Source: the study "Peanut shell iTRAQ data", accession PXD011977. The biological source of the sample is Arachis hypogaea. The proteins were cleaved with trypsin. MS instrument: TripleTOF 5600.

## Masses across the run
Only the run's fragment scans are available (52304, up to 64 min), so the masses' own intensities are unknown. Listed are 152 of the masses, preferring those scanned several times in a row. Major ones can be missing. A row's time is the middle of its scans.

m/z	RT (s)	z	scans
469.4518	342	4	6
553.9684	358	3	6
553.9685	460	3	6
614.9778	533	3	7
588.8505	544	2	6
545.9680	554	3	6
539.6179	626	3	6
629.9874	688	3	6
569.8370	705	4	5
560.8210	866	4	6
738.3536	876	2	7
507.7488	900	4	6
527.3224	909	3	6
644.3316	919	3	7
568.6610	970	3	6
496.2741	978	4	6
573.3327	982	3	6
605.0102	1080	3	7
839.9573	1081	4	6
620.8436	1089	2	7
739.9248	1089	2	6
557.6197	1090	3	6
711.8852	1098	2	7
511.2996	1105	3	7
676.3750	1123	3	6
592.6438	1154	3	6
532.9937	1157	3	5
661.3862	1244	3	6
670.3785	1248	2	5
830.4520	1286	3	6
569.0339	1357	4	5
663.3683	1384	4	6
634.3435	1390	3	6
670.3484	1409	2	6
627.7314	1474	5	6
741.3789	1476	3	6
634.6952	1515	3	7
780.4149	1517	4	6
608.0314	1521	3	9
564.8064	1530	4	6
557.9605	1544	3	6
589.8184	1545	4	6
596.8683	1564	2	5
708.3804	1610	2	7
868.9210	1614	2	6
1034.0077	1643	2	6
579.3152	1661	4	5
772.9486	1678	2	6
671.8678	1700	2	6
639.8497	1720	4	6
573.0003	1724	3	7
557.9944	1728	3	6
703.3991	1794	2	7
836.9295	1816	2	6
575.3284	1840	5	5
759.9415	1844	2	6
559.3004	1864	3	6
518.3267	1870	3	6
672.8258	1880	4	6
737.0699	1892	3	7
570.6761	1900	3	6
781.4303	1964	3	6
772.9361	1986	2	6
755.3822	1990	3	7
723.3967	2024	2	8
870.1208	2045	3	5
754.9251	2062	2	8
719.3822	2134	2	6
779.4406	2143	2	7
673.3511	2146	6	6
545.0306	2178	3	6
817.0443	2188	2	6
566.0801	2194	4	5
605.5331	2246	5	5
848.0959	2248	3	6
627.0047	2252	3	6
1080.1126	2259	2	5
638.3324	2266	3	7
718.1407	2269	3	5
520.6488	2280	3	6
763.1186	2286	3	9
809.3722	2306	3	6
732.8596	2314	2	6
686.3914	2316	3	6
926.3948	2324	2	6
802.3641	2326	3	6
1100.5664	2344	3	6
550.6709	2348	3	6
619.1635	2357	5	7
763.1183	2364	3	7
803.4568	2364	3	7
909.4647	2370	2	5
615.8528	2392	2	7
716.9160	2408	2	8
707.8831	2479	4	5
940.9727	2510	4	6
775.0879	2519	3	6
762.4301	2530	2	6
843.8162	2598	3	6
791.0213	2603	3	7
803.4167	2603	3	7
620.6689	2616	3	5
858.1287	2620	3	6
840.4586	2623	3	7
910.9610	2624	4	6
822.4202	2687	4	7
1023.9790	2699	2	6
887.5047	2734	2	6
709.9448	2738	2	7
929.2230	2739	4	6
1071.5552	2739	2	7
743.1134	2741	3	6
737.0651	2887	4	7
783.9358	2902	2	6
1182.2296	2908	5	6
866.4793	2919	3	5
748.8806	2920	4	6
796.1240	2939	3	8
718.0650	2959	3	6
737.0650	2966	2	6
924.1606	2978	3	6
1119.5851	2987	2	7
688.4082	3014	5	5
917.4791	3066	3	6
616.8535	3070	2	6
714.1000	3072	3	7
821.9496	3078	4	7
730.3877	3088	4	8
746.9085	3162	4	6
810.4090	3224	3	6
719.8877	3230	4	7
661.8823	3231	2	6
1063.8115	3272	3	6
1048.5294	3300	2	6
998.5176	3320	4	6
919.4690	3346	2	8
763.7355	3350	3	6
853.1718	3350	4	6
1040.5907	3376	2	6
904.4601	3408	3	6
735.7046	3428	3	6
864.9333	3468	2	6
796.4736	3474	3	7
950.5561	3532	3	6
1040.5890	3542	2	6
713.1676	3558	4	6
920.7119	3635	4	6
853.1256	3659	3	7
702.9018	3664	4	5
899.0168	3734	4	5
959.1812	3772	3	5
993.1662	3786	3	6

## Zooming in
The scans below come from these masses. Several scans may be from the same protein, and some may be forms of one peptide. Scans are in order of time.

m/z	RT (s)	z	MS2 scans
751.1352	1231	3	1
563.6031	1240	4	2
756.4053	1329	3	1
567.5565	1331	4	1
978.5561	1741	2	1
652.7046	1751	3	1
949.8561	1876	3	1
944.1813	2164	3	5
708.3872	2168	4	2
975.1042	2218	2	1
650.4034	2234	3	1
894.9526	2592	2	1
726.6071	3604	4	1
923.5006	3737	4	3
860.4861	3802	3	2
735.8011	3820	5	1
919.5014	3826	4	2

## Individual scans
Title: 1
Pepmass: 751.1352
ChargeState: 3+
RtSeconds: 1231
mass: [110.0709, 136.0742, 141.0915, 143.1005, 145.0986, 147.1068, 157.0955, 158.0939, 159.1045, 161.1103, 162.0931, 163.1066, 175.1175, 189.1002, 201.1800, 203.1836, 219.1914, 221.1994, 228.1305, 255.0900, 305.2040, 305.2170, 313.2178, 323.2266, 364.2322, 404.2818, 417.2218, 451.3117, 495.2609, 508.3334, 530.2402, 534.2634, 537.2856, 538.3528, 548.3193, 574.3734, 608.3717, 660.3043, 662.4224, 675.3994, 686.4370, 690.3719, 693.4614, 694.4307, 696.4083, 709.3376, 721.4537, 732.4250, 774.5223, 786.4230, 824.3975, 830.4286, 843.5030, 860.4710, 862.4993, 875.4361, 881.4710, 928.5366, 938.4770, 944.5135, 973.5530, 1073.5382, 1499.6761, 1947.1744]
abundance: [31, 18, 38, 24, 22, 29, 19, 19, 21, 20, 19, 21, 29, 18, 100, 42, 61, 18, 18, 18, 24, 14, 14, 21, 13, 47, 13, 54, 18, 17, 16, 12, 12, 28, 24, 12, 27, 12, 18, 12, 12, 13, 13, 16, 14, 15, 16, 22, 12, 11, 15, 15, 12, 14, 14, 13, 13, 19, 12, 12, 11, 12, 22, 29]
Fragment annotation: y1 +K[iTRAQ8plex] (451.3117), y2 +S (538.3528), y3 +H (675.3994), y4 +G (732.4250), y6 +PV (928.5366), b1 +[iTRAQ8plex]-V (404.2818), b3 +FG (608.3717), b4 +I (721.4537), b7²⁺ +IGK[iTRAQ8plex] (662.4224), immonium H (110.0709)
Matches:
1. [iTRAQ8plex]-VFGIIGK[iTRAQ8plex]PVGHSK[iTRAQ8plex] [confident]

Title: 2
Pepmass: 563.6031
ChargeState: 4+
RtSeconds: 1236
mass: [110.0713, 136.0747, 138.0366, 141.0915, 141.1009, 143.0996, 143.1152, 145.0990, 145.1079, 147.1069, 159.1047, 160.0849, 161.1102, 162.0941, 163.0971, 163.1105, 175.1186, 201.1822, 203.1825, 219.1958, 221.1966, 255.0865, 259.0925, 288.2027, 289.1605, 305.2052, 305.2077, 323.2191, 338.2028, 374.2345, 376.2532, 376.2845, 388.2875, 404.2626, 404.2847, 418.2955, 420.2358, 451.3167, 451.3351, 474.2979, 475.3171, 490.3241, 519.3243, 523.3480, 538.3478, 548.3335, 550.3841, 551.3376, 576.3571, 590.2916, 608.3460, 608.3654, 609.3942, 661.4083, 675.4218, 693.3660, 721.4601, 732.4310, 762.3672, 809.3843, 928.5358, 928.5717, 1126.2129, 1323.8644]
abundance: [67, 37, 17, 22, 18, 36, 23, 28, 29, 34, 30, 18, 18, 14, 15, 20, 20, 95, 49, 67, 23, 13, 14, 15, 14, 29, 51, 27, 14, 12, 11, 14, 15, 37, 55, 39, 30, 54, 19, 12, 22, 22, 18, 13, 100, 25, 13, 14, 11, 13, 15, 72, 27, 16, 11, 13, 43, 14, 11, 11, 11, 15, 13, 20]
The same neutral mass as scan 1, at another charge and at about the same time. Shared peaks include scan 1's b1, b3, b4, y1, y2, y4 and y6.
Fragment annotation: y1 +K[iTRAQ8plex] (451.3167), y2 +S (538.3478), y3 +H (675.4218), y3²⁺ (338.2028), y4 +G (732.4310), y6 +PV (928.5358), b1 +[iTRAQ8plex]-V (404.2847), b3 +FG (608.3654), b4 +I (721.4601), b7 +IGK[iTRAQ8plex] (1323.8644), a1 (376.2845), a2 (523.3480), immonium H (110.0713)
Matches:
1. [iTRAQ8plex]-VFGIIGK[iTRAQ8plex]PVGHSK[iTRAQ8plex] [confident]

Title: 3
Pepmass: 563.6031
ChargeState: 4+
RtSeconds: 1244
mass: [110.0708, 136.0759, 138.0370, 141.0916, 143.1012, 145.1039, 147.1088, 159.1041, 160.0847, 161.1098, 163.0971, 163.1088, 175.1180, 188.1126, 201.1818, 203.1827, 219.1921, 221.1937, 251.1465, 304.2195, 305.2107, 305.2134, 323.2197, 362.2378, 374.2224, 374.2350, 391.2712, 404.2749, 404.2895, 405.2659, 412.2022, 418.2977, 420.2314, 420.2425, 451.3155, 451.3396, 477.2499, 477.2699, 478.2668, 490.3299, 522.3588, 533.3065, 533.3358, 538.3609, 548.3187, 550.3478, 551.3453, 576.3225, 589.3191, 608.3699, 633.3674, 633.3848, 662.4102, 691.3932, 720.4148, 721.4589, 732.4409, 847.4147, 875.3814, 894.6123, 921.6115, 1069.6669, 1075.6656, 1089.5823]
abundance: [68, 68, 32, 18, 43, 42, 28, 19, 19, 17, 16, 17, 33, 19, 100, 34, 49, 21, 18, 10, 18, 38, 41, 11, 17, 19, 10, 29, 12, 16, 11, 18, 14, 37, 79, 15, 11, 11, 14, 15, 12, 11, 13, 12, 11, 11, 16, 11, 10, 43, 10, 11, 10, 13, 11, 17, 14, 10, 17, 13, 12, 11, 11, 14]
Same precursor as scan 2 and at about the same time. Recurring here: scan 2's b1, b3, b4, y1, y2 and y4.
Fragment annotation: y1 +K[iTRAQ8plex] (451.3155), y2 +S (538.3609), y4 +GH (732.4409), b1 +[iTRAQ8plex]-V (404.2749), b2 +F (551.3453), b3 +G (608.3699), b4 +I (721.4589), b2-H2O (533.3358), immonium H (110.0708), cleaved tag (305.2134)
Matches:
1. [iTRAQ8plex]-VFGIIGK[iTRAQ8plex]PVGHSK[iTRAQ8plex] [fairly confident]

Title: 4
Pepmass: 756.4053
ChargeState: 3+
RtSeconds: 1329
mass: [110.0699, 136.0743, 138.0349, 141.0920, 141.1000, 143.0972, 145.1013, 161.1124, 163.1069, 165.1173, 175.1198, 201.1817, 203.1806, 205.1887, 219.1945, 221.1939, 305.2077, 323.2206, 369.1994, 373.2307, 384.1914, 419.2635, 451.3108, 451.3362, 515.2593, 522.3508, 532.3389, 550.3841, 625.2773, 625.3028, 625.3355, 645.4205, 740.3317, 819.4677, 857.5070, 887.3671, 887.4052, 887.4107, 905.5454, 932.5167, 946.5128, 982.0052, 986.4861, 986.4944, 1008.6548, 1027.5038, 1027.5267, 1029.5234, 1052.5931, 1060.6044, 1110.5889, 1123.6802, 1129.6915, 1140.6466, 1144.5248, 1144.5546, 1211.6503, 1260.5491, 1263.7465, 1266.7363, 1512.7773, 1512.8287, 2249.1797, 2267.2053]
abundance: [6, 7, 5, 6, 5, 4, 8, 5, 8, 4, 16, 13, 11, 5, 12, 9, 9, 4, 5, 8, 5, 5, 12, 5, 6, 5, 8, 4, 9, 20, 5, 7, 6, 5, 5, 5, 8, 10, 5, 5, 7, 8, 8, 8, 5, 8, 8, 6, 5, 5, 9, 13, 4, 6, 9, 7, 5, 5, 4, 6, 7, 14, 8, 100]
Fragment annotation: y1 +R (175.1198), y5 (625.3028), y6 +D (740.3317), y7 +F (887.4052), y10 +GTV (1144.5248), b4 (1008.6548), b5 +D (1123.6802), b7-H2O (1263.7465)
Matches:
1. [iTRAQ8plex]-GK[iTRAQ8plex]LTDGTVFDSSFER [fairly confident]

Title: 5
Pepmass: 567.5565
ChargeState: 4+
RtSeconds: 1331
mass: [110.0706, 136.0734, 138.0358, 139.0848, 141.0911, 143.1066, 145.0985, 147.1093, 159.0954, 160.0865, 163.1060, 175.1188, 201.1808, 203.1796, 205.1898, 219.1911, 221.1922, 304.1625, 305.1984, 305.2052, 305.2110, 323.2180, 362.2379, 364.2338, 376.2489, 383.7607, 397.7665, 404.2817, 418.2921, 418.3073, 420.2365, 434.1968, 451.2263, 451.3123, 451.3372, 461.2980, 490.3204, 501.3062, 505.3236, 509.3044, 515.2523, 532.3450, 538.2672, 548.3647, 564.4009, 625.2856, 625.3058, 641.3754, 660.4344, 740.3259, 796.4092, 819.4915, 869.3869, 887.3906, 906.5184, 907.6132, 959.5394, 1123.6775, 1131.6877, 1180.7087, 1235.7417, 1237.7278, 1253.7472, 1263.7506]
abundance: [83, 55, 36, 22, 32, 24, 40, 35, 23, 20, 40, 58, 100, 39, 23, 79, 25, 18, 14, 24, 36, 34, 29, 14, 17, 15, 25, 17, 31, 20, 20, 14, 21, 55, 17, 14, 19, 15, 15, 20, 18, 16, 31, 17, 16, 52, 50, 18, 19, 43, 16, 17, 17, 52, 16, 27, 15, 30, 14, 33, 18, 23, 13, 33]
Same neutral mass as scan 4, at another charge and at about the same time. Shared peaks include that scan's b5, y1, y6 and y7.
Fragment annotation: y1 +R (175.1188), y2 +E (304.1625), y3 +F (451.2263), y4 +S (538.2672), y5 +S (625.2856), y6 +D (740.3259), y7 +F (887.3906), b1 +[iTRAQ8plex]-G (362.2379), b2²⁺ +K[iTRAQ8plex] (397.7665), b3 +L (907.6132), b5 +TD (1123.6775), b6 +G (1180.7087), b7²⁺ +T (641.3754), y3-NH3 (434.1968), y7-H2O (869.3869), b7-H2O (1263.7506), cleaved tag (305.2110)
Matches:
1. [iTRAQ8plex]-GK[iTRAQ8plex]LTDGTVFDSSFER [confident]

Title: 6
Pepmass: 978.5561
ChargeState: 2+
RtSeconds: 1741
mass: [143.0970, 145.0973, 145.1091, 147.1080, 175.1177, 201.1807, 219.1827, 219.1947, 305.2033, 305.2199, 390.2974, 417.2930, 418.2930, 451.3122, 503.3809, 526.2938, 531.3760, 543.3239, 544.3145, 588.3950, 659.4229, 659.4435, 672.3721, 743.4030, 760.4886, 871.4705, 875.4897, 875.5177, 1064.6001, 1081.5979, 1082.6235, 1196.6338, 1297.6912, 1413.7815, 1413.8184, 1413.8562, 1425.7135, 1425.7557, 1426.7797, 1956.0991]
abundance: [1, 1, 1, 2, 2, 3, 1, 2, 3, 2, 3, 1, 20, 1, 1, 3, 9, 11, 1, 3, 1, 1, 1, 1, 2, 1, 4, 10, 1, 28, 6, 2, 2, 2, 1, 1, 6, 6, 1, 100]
Fragment annotation: y1 +R (175.1177), y5 (543.3239), y6 +E (672.3721), y7 +A (743.4030), y8 +Q (871.4705), y10 +PL (1081.5979), y11 +D (1196.6338), y12 +T (1297.6912), y14 +GA (1425.7135), b1 +[iTRAQ8plex]-L (418.2930), b2 +I (531.3760), b3 +G (588.3950), b4 +A (659.4435), b5 +T (760.4886), b6 +D (875.5177), b11 (1413.7815), y5-NH3 (526.2938), a1 (390.2974), a2 (503.3809), prec (1956.0991)
Matches:
1. [iTRAQ8plex]-LIGATDPLQAEPGTIR [confident]

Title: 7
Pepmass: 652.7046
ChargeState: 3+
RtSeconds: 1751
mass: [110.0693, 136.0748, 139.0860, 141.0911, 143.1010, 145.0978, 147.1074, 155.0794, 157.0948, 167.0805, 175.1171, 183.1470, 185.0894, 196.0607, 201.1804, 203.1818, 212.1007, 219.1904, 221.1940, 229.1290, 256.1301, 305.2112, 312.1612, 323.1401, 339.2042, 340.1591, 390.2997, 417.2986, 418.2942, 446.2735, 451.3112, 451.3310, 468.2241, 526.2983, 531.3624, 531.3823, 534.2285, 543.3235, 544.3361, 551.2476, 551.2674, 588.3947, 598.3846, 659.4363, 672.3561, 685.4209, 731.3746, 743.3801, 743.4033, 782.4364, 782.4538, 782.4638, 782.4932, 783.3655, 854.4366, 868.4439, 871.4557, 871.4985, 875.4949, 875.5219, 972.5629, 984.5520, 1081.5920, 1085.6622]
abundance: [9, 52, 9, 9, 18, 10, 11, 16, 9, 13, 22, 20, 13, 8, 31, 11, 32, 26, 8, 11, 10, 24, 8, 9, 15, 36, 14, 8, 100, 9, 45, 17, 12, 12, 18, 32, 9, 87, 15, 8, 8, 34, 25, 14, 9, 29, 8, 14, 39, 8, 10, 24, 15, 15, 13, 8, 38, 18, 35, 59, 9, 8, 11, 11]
Same neutral mass as scan 6, at another charge and at about the same time. Shared peaks include that scan's b4, b6, y1, y5, y6, y7, y8 and y10.
Fragment annotation: y1 +R (175.1171), y4 +GTI (446.2735), y5 +P (543.3235), y6 +E (672.3561), y7 +A (743.4033), y8 +Q (871.4557), y9 +L (984.5520), y10 +P (1081.5920), b1 +[iTRAQ8plex]-L (418.2942), b2 +I (531.3823), b3 +G (588.3947), b4 +A (659.4363), b6 +TD (875.5219), b7 +P (972.5629), b8 +L (1085.6622), y5-NH3 (526.2983), y8-NH3 (854.4366), a1 (390.2997), int. PG (155.0794), int. PGT (256.1301), int. PLQ (339.2042), cleaved tag (305.2112)
Matches:
1. [iTRAQ8plex]-LIGATDPLQAEPGTIR [confident]

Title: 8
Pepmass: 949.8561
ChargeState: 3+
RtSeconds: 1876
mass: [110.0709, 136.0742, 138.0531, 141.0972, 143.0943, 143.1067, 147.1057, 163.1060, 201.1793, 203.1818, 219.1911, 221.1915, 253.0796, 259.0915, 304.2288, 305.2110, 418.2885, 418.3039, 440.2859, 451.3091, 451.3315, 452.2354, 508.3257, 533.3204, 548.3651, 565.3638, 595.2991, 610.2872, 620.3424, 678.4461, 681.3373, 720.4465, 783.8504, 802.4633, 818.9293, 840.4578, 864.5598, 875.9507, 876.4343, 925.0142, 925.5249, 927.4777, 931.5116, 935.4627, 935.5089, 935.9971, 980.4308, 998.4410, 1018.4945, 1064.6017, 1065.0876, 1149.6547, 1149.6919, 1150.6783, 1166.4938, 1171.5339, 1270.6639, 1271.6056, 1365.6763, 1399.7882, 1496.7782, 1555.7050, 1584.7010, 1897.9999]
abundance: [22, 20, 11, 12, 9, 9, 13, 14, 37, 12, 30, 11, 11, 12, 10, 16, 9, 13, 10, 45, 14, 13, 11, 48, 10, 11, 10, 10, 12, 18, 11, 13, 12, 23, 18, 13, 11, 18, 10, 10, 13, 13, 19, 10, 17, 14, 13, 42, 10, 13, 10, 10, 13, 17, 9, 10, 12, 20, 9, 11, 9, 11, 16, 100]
Fragment annotation: y2 +NK[iTRAQ8plex] (565.3638), y3 +L (678.4461), b5 (840.4578), b6 +S (927.4777), b8 +DE (1171.5339), b11 +VII (1496.7782), b10-H2O (1365.6763), cleaved tag (305.2110)
Matches:
1. [iTRAQ8plex]-M[Oxidation]ISTSSDEVIITNDGATILNK[iTRAQ8plex] at M+1 [tentative]

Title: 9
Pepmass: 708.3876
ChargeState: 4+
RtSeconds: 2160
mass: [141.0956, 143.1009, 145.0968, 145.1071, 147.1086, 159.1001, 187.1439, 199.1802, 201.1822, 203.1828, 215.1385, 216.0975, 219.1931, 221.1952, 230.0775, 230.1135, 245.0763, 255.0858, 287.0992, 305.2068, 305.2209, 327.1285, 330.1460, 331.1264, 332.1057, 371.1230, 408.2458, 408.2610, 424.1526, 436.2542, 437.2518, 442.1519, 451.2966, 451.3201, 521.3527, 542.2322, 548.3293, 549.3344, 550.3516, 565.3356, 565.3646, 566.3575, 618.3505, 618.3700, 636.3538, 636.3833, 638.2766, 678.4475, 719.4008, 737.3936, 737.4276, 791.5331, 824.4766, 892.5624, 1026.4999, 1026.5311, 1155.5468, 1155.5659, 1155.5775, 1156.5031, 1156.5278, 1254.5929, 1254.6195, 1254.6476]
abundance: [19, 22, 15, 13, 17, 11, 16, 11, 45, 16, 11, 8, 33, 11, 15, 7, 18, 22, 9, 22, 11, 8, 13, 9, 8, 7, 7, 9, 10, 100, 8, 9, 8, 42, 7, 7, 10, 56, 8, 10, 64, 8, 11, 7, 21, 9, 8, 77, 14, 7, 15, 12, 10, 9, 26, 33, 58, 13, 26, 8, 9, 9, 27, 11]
Fragment annotation: y1 +K[iTRAQ8plex] (451.3201), y2 +N (565.3646), y3 +L (678.4475), y4 +I (791.5331), y5 +T (892.5624), b1 +[iTRAQ8plex]-M (436.2542), b2 +I (549.3344), b4 +ST (737.4276), b7 +SSD (1026.4999), b8 +E (1155.5468), b9 +V (1254.6195), y2-NH3 (548.3293), b3-H2O (618.3505), b4-H2O (719.4008), a1 (408.2610), int. IT-CO (187.1439), int. IT (215.1385), int. TN (216.0975), int. ND (230.0775), int. GAT (230.1135), int. DE (245.0763), int. NDG (287.0992), int. TND (331.1264)
Matches:
1. [iTRAQ8plex]-MISTSSDEVIITNDGATILNK[iTRAQ8plex] [confident]

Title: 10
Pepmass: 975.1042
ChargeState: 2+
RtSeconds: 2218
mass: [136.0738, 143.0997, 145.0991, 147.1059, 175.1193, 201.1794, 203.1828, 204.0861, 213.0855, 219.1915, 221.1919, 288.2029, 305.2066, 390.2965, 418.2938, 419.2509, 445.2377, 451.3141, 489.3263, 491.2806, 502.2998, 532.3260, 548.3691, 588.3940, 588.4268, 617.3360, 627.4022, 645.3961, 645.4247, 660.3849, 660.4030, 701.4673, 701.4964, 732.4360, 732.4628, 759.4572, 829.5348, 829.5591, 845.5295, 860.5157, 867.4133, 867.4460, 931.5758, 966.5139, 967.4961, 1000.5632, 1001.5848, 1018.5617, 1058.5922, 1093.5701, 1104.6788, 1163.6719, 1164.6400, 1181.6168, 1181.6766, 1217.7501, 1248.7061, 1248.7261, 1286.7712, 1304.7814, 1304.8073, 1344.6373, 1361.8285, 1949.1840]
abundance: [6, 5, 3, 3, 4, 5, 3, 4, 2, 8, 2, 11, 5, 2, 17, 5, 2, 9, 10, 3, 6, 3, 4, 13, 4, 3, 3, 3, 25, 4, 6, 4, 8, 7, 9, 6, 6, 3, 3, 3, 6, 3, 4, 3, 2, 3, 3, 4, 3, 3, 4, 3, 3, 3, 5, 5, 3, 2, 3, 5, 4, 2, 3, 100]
Fragment annotation: y1 +K[iTRAQ8plex] (451.3141), y2 +P (548.3691), y3 +P (645.4247), y4 +S (732.4628), y5 +I (845.5295), y8 +QFQ (1248.7261), y9 +I (1361.8285), b1 +[iTRAQ8plex]-I (418.2938), b2 +A (489.3263), b3 +V (588.3940), b4 +I (701.4964), b5 +Q (829.5348), b7 +FQ (1104.6788), b8 +I (1217.7501), b9 +S (1304.7814), b9-H2O (1286.7712), a1 (390.2965), prec (1949.1840)
Matches:
1. [iTRAQ8plex]-IAVIQFQISPPK[iTRAQ8plex] [confident]

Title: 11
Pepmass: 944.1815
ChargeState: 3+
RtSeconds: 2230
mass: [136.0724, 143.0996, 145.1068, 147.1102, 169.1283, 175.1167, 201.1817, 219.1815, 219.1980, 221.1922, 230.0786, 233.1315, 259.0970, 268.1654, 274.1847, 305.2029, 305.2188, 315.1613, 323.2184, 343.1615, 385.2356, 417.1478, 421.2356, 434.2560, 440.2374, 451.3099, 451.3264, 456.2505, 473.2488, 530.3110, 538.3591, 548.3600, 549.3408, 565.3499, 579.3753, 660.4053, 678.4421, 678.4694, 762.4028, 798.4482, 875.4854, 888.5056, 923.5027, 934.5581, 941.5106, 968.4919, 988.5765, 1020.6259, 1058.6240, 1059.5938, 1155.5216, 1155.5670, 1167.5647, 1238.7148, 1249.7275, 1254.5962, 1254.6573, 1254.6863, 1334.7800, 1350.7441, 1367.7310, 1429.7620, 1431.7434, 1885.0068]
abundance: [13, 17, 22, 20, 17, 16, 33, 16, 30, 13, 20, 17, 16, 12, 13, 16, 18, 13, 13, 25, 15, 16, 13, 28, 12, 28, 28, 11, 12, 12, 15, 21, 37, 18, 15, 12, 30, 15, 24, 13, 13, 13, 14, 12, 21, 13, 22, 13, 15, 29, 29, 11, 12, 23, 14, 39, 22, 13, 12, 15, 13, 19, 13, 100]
The same neutral mass as scan 9, at another charge. Shared peaks include that scan's b2, b8, b9, y1 and y3.
Fragment annotation: y1 +K[iTRAQ8plex] (451.3264), y2 +N (565.3499), y3 +L (678.4421), y7 (1020.6259), y9 +ND (1249.7275), y10 +T (1350.7441), b2 +[iTRAQ8plex]-MI (549.3408), b8 (1155.5670), b9 +V (1254.5962)
Matches:
1. [iTRAQ8plex]-MISTSSDEVIITNDGATILNK[iTRAQ8plex] [fairly confident]

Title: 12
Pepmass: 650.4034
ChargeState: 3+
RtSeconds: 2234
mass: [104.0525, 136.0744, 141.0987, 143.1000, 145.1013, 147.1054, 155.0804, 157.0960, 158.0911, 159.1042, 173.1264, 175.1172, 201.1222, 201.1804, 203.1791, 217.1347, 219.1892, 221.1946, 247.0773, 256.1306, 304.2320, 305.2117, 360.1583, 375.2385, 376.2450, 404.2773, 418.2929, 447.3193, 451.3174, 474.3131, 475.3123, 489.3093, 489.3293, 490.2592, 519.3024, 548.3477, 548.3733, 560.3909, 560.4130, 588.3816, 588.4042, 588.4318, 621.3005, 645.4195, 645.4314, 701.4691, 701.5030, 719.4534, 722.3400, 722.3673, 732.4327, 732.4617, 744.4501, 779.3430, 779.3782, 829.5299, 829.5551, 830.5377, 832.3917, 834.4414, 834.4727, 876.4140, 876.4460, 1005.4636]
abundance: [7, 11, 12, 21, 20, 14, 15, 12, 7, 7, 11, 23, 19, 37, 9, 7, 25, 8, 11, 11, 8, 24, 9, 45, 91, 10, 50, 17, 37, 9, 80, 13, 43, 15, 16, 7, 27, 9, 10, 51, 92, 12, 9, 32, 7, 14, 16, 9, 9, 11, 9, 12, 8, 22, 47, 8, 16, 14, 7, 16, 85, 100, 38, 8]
Same neutral mass as scan 10, in a different charge state and at about the same time. Shared peaks include that scan's b1, b2, b3, y1, y2, y3 and y4.
Fragment annotation: y1 +K[iTRAQ8plex] (451.3174), y2 +P (548.3733), y3 +P (645.4195), y4 +S (732.4617), b1 +[iTRAQ8plex]-I (418.2929), b2 +A (489.3293), b3 +V (588.4042), b5 +IQ (829.5551), a3 (560.4130), cleaved tag (305.2117)
Matches:
1. [iTRAQ8plex]-IAVIQFQISPPK[iTRAQ8plex] [confident]
Probable second peptide in the scan: [iTRAQ8plex]-AVLMDLEPGTMDSIR (3+, m/z 651.34): y1 (175.1172), y3 (375.2385), y4 (490.2592), y5 (621.3005), b5 (834.4727), y9 (1005.4636)

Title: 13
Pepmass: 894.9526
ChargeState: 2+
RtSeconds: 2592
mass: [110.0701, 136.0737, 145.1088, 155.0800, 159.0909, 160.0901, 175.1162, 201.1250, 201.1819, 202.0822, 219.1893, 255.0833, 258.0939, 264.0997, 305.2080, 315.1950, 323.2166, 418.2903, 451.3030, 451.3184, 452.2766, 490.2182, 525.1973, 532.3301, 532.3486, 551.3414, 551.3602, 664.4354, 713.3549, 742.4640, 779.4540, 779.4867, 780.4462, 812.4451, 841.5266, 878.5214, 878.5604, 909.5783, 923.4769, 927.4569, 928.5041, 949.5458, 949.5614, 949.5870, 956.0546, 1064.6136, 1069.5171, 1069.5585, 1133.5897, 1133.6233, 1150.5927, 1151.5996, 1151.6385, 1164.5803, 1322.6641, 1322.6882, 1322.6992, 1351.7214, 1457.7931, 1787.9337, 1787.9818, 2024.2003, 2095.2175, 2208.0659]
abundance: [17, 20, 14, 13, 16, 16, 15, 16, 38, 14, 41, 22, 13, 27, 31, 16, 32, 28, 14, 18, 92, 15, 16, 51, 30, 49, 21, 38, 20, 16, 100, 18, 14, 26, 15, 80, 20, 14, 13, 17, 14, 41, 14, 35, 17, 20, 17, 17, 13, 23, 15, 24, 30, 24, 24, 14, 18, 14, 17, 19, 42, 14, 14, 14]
Fragment annotation: y2 +NM (264.0997), y5 +SSS (525.1973), b1 +[iTRAQ8plex]-F (452.2766), b2 +V (551.3414), b3 +I (664.4354), b4 +D (779.4540), b5 +V (878.5214), b6 +A (949.5614), b7 +N[Deamidated] (1064.6136), b8 +S (1151.6385), b10 +LS (1351.7214), b8-H2O (1133.6233)
Matches:
1. [iTRAQ8plex]-FVIDVAN[Deamidated]SLSSSNM [fairly confident]

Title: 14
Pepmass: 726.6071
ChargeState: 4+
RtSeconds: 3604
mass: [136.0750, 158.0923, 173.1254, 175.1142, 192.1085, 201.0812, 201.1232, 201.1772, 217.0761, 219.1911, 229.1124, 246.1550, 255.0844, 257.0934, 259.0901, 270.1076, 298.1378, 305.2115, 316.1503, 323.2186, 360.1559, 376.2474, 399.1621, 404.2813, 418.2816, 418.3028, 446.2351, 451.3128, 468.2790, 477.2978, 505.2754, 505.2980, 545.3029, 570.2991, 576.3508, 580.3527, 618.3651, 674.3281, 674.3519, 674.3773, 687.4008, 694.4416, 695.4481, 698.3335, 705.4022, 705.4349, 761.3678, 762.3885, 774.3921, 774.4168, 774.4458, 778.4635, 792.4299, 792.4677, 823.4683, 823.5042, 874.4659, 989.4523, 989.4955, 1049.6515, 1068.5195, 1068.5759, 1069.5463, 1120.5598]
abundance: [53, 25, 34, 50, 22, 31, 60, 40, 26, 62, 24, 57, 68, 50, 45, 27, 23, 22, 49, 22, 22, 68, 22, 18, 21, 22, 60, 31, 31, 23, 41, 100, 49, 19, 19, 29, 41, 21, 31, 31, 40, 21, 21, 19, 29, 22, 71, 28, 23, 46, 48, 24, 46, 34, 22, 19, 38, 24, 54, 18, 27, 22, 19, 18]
Fragment annotation: y2 +AR (246.1550), y4 +AE (446.2351), y5 +V (545.3029), y6 +E (674.3519), y7 +S (761.3678), y8 +L (874.4659), y9 +D (989.4955), b1 +[iTRAQ8plex]-A (376.2474), b2 +E (505.2980), b3 +L (618.3651), b4 +S (705.4022), b5 +S (792.4299), y1-NH3 (158.0923), b4-H2O (687.4008), b5-H2O (774.4168), a2 (477.2978), int. LSD-H2O (298.1378), int. LSD (316.1503), int. DLM (360.1559), cleaved tag (305.2115)
Matches:
1. [iTRAQ8plex]-AELSSFEAESLSDLMDLSEVAEAR [confident]

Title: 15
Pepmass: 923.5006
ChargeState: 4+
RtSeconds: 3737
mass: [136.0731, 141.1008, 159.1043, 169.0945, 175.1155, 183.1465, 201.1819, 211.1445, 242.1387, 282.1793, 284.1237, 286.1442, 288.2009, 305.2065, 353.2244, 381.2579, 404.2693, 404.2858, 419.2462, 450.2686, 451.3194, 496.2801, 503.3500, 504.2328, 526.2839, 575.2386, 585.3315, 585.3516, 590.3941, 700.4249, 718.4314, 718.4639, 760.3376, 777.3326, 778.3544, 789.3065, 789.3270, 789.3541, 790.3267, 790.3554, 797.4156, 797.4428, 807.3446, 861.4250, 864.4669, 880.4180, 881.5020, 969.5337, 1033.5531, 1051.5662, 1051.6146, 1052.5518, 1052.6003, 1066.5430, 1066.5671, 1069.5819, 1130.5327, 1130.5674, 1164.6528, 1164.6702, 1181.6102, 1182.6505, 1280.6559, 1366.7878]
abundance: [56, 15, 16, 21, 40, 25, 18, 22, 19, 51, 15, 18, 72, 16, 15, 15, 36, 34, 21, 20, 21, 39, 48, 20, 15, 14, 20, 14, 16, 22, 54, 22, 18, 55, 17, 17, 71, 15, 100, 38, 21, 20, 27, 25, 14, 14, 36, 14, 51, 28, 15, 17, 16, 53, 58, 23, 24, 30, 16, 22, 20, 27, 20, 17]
Fragment annotation: y1 +R (175.1155), y2 +L (288.2009), y7 (861.4250), y10 +PAT (1130.5674), b1 +[iTRAQ8plex]-V (404.2858), b2 +V (503.3500), b4 +SQ (718.4314), b5 +Y (881.5020), b7 +ST (1069.5819), b8 +L (1182.6505), b10 +LA (1366.7878), y5-CH4SO (585.3315), y7-CH4SO (797.4156), b4-H2O (700.4249), b5-NH3 (864.4669), b7-H2O (1051.5662), b7-NH3 (1052.5518), b8-H2O (1164.6528), int. LAP (282.1793), int. DPA (284.1237), immonium Y (136.0731)
Matches:
1. [iTRAQ8plex]-VVSQYSTLLAPLAVDSVLSVVDPATPDM[Oxidation]VDLR [fairly confident]

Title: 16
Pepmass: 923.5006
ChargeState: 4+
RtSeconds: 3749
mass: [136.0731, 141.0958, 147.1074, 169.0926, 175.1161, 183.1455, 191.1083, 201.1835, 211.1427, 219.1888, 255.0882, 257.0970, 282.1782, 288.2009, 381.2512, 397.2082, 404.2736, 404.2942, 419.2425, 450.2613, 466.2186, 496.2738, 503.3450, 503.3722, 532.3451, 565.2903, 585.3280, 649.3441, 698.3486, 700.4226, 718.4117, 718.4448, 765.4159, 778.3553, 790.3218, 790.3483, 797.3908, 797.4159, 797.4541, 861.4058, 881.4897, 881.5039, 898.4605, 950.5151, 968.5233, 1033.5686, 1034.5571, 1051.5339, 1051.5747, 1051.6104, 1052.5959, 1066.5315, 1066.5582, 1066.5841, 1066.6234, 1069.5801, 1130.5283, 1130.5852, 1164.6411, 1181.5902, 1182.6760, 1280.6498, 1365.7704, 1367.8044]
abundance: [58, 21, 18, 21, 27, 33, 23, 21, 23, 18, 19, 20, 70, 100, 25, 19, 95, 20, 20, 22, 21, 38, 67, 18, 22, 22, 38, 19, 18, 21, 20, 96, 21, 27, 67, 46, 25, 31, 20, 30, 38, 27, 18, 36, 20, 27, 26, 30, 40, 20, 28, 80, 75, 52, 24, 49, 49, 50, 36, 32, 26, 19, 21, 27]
The same precursor as scan 15 and at about the same time. Shared peaks include that scan's b2, b4, b5, b7, b8, y1, y2 and y7.
Fragment annotation: y1 +R (175.1161), y2 +L (288.2009), y5 +M[Oxidation]VD (649.3441), y7 +PD (861.4058), y10 +PAT (1130.5283), b1 +[iTRAQ8plex]-V (404.2736), b2 +V (503.3450), b4 +SQ (718.4448), b5 +Y (881.5039), b6 +S (968.5233), b7 +T (1069.5801), b8 +L (1182.6760), y5-CH4SO (585.3280), y8-CH4SO (898.4605), b4-H2O (700.4226), b6-H2O (950.5151), b7-H2O (1051.5747), b8-H2O (1164.6411), int. LAP (282.1782), int. PLAVD (496.2738), immonium Y (136.0731)
Matches:
1. [iTRAQ8plex]-VVSQYSTLLAPLAVDSVLSVVDPATPDM[Oxidation]VDLR [fairly confident]

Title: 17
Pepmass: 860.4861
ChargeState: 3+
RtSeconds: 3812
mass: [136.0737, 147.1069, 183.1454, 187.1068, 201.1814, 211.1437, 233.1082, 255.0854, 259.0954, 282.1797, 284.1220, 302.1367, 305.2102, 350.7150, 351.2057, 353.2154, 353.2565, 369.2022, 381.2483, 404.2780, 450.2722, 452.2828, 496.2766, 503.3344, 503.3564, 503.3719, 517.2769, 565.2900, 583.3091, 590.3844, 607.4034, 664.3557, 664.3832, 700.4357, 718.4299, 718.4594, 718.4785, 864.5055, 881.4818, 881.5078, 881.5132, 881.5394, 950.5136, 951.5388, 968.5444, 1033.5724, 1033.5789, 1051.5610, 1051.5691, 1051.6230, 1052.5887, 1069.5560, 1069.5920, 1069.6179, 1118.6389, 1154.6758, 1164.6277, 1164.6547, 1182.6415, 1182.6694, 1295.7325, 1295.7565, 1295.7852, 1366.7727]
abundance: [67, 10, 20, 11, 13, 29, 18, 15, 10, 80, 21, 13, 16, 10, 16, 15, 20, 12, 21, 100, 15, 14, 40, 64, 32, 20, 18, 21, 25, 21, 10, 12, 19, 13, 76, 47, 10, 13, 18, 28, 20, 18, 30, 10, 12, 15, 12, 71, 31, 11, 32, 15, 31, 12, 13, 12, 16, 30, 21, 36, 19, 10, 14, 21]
Relative to scan 15, the neutral mass is about 1111.54 Da lighter. Recurring here: scan 15's b1, b2, b4, b5, b7, b8 and b10.
Fragment annotation: b1 +[iTRAQ8plex]-V (404.2780), b2 +V (503.3564), b3 +S (590.3844), b4 +Q (718.4299), b5 +Y (881.5078), b6 +S (968.5444), b7 +T (1069.5920), b8 +L (1182.6694), b9 +L (1295.7565), b10 +A (1366.7727), b4-H2O (700.4357), b6-H2O (950.5136), b7-H2O (1051.5691), b8-H2O (1164.6547), a8 (1154.6758), int. VDS (302.1367), int. PLAV (381.2483), int. PLAVD (496.2766), int. PLAVDS (583.3091), immonium Y (136.0737)
Matches:
1. [iTRAQ8plex]-VVSQYSTLLAPLAVDSVLSVVD [fairly confident]

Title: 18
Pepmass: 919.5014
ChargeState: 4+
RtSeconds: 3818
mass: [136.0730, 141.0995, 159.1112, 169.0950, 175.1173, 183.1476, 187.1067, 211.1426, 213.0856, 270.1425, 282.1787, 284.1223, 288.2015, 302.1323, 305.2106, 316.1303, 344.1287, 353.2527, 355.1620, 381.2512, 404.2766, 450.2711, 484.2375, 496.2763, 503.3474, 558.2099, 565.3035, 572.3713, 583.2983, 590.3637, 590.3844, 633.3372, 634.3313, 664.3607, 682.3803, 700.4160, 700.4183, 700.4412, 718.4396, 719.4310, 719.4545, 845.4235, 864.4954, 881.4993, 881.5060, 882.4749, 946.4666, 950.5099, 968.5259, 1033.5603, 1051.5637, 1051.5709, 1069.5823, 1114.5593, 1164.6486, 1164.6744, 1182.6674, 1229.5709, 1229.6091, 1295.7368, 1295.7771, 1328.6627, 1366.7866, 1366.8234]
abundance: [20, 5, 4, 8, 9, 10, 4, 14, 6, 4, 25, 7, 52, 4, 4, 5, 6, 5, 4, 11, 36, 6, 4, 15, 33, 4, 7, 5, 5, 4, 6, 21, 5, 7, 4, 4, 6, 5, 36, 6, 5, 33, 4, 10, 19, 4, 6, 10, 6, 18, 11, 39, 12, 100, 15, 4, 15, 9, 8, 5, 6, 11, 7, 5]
Compared with scan 15, the neutral mass is about 16.00 Da lighter. Shared peaks include that scan's b2, b4, b5, b7, b8, b10, y1 and y2. Moved by the same mass: scan 15's y7 to 845.4235, y10 to 1114.5593.
Fragment annotation: y1 +R (175.1173), y2 +L (288.2015), y5 +MVD (633.3372), y7 +PD (845.4235), y8 +T (946.4666), y10 +PA (1114.5593), y11 +D (1229.5709), y12 +V (1328.6627), b1 +[iTRAQ8plex]-V (404.2766), b2 +V (503.3474), b3 +S (590.3844), b4 +Q (718.4396), b5 +Y (881.5060), b6 +S (968.5259), b7 +T (1069.5823), b8 +L (1182.6674), b9 +L (1295.7368), b10 +A (1366.7866), b3-H2O (572.3713), b4-H2O (700.4183), b6-H2O (950.5099), b7-H2O (1051.5709), b8-H2O (1164.6486), int. VS-CO (159.1112), int. AP (169.0950), int. PL-CO (183.1476), int. VS (187.1067), int. PL (211.1426), int. DP (213.0856), int. PAT (270.1425), int. LAP (282.1787), int. DPA (284.1223), int. VDS (302.1323), int. PDM (344.1287), int. PLAV (381.2512), int. PLAVD (496.2763), immonium Y (136.0730), cleaved tag (305.2106)
Matches:
1. [iTRAQ8plex]-VVSQYSTLLAPLAVDSVLSVVDPATPDMVDLR [confident]

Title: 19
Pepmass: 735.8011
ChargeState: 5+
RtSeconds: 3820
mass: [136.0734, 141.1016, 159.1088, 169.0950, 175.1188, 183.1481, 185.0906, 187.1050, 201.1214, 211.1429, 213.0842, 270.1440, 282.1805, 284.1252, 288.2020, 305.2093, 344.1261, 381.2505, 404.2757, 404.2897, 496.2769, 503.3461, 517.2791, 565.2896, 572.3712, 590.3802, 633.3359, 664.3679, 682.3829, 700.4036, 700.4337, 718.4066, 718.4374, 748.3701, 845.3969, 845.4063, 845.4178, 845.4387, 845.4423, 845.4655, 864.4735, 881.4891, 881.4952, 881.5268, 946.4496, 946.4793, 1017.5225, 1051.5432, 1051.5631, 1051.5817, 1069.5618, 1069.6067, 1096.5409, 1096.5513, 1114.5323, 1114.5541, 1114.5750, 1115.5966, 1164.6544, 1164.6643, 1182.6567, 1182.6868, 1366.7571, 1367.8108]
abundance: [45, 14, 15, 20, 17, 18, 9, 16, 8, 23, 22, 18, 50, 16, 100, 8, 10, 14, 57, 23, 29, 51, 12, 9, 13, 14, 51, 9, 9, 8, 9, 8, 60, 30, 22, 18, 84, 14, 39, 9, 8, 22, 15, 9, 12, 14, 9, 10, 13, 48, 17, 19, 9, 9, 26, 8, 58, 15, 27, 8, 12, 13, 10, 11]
The same neutral mass as scan 18, at another charge and at about the same time. Shared peaks include that scan's b7, b8, y1, y2, y5, y7, y8 and y10.
Fragment annotation: y1 +R (175.1188), y2 +L (288.2020), y5 +MVD (633.3359), y6 +D (748.3701), y7 +P (845.4178), y8 +T (946.4793), y10 +PA (1114.5541), b1 +[iTRAQ8plex]-V (404.2757), b2 +V (503.3461), b3 +S (590.3802), b4 +Q (718.4374), b5 +Y (881.4952), b7 +ST (1069.5618), b8 +L (1182.6567), y10-H2O (1096.5409), b3-H2O (572.3712), b4-H2O (700.4337), b5-NH3 (864.4735), b7-H2O (1051.5817), b8-H2O (1164.6544), int. AP-CO (141.1016), int. AP (169.0950), int. PL-CO (183.1481), int. DP-CO (185.0906), int. VS (187.1050), int. LS (201.1214), int. PL (211.1429), int. DP (213.0842), int. PAT (270.1440), int. LAP (282.1805), int. DPA (284.1252), int. PDM (344.1261), int. PLAV (381.2505), int. PLAVD (496.2769), immonium Y (136.0734), cleaved tag (305.2093)
Matches:
1. [iTRAQ8plex]-VVSQYSTLLAPLAVDSVLSVVDPATPDMVDLR [fairly confident]

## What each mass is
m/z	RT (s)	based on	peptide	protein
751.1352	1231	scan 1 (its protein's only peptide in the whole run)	[iTRAQ8plex]-VFGIIGK[iTRAQ8plex]PVGHSK[iTRAQ8plex]	Uncharacterized protein (A0A445DRF1) (rests on one peptide)
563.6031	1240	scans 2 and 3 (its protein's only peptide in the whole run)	[iTRAQ8plex]-VFGIIGK[iTRAQ8plex]PVGHSK[iTRAQ8plex]	Uncharacterized protein (A0A445DRF1) (rests on one peptide)
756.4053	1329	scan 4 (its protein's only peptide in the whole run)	[iTRAQ8plex]-GK[iTRAQ8plex]LTDGTVFDSSFER	peptidylprolyl isomerase (A0A445DGQ0) (rests on one peptide)
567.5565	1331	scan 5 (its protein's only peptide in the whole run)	[iTRAQ8plex]-GK[iTRAQ8plex]LTDGTVFDSSFER	peptidylprolyl isomerase (A0A445DGQ0) (rests on one peptide)
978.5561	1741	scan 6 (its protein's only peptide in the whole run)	[iTRAQ8plex]-LIGATDPLQAEPGTIR	Nucleoside diphosphate kinase (A0A0A6ZDS5) (rests on one peptide)
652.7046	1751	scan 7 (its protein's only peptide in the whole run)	[iTRAQ8plex]-LIGATDPLQAEPGTIR	Nucleoside diphosphate kinase (A0A0A6ZDS5) (rests on one peptide)
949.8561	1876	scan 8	[iTRAQ8plex]-M[Oxidation]ISTSSDEVIITNDGATILNK[iTRAQ8plex] at M+1 (only a guess)	T-complex protein 1 subunit delta (A0A444ZUB2), if the peptide is right
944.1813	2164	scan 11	[iTRAQ8plex]-MISTSSDEVIITNDGATILNK[iTRAQ8plex]	T-complex protein 1 subunit delta (A0A444ZUB2)
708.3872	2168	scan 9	[iTRAQ8plex]-MISTSSDEVIITNDGATILNK[iTRAQ8plex]	T-complex protein 1 subunit delta (A0A444ZUB2)
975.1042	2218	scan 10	[iTRAQ8plex]-IAVIQFQISPPK[iTRAQ8plex]	T-complex protein 1 subunit delta (A0A444ZUB2)
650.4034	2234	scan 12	[iTRAQ8plex]-IAVIQFQISPPK[iTRAQ8plex]	T-complex protein 1 subunit delta (A0A444ZUB2)
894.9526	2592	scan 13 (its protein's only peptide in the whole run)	[iTRAQ8plex]-FVIDVAN[Deamidated]SLSSSNM	Enoyl reductase (ER) domain-containing protein (A0A444ZXU4) (rests on one peptide)
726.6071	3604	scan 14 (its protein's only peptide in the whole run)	[iTRAQ8plex]-AELSSFEAESLSDLMDLSEVAEAR	Retrotransposon gag domain-containing protein (A0A445DMI9) (rests on one peptide)
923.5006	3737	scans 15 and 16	[iTRAQ8plex]-VVSQYSTLLAPLAVDSVLSVVDPATPDM[Oxidation]VDLR	T-complex protein 1 subunit delta (A0A444ZUB2)
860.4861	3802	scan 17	[iTRAQ8plex]-VVSQYSTLLAPLAVDSVLSVVD	T-complex protein 1 subunit delta (A0A444ZUB2)
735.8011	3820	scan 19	[iTRAQ8plex]-VVSQYSTLLAPLAVDSVLSVVDPATPDMVDLR	T-complex protein 1 subunit delta (A0A444ZUB2)
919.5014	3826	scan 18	[iTRAQ8plex]-VVSQYSTLLAPLAVDSVLSVVDPATPDMVDLR	T-complex protein 1 subunit delta (A0A444ZUB2)

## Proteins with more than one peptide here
- Scans 9, 10, 11, 12, 15, 16, 17, 18 and 19: 4 peptides of T-complex protein 1 subunit delta (Ahy_B03g062418, A0A444ZUB2). These scans cover residues 54-74, 169-200 and 242-253 of its 534 residues. Scan 8 may belong here too.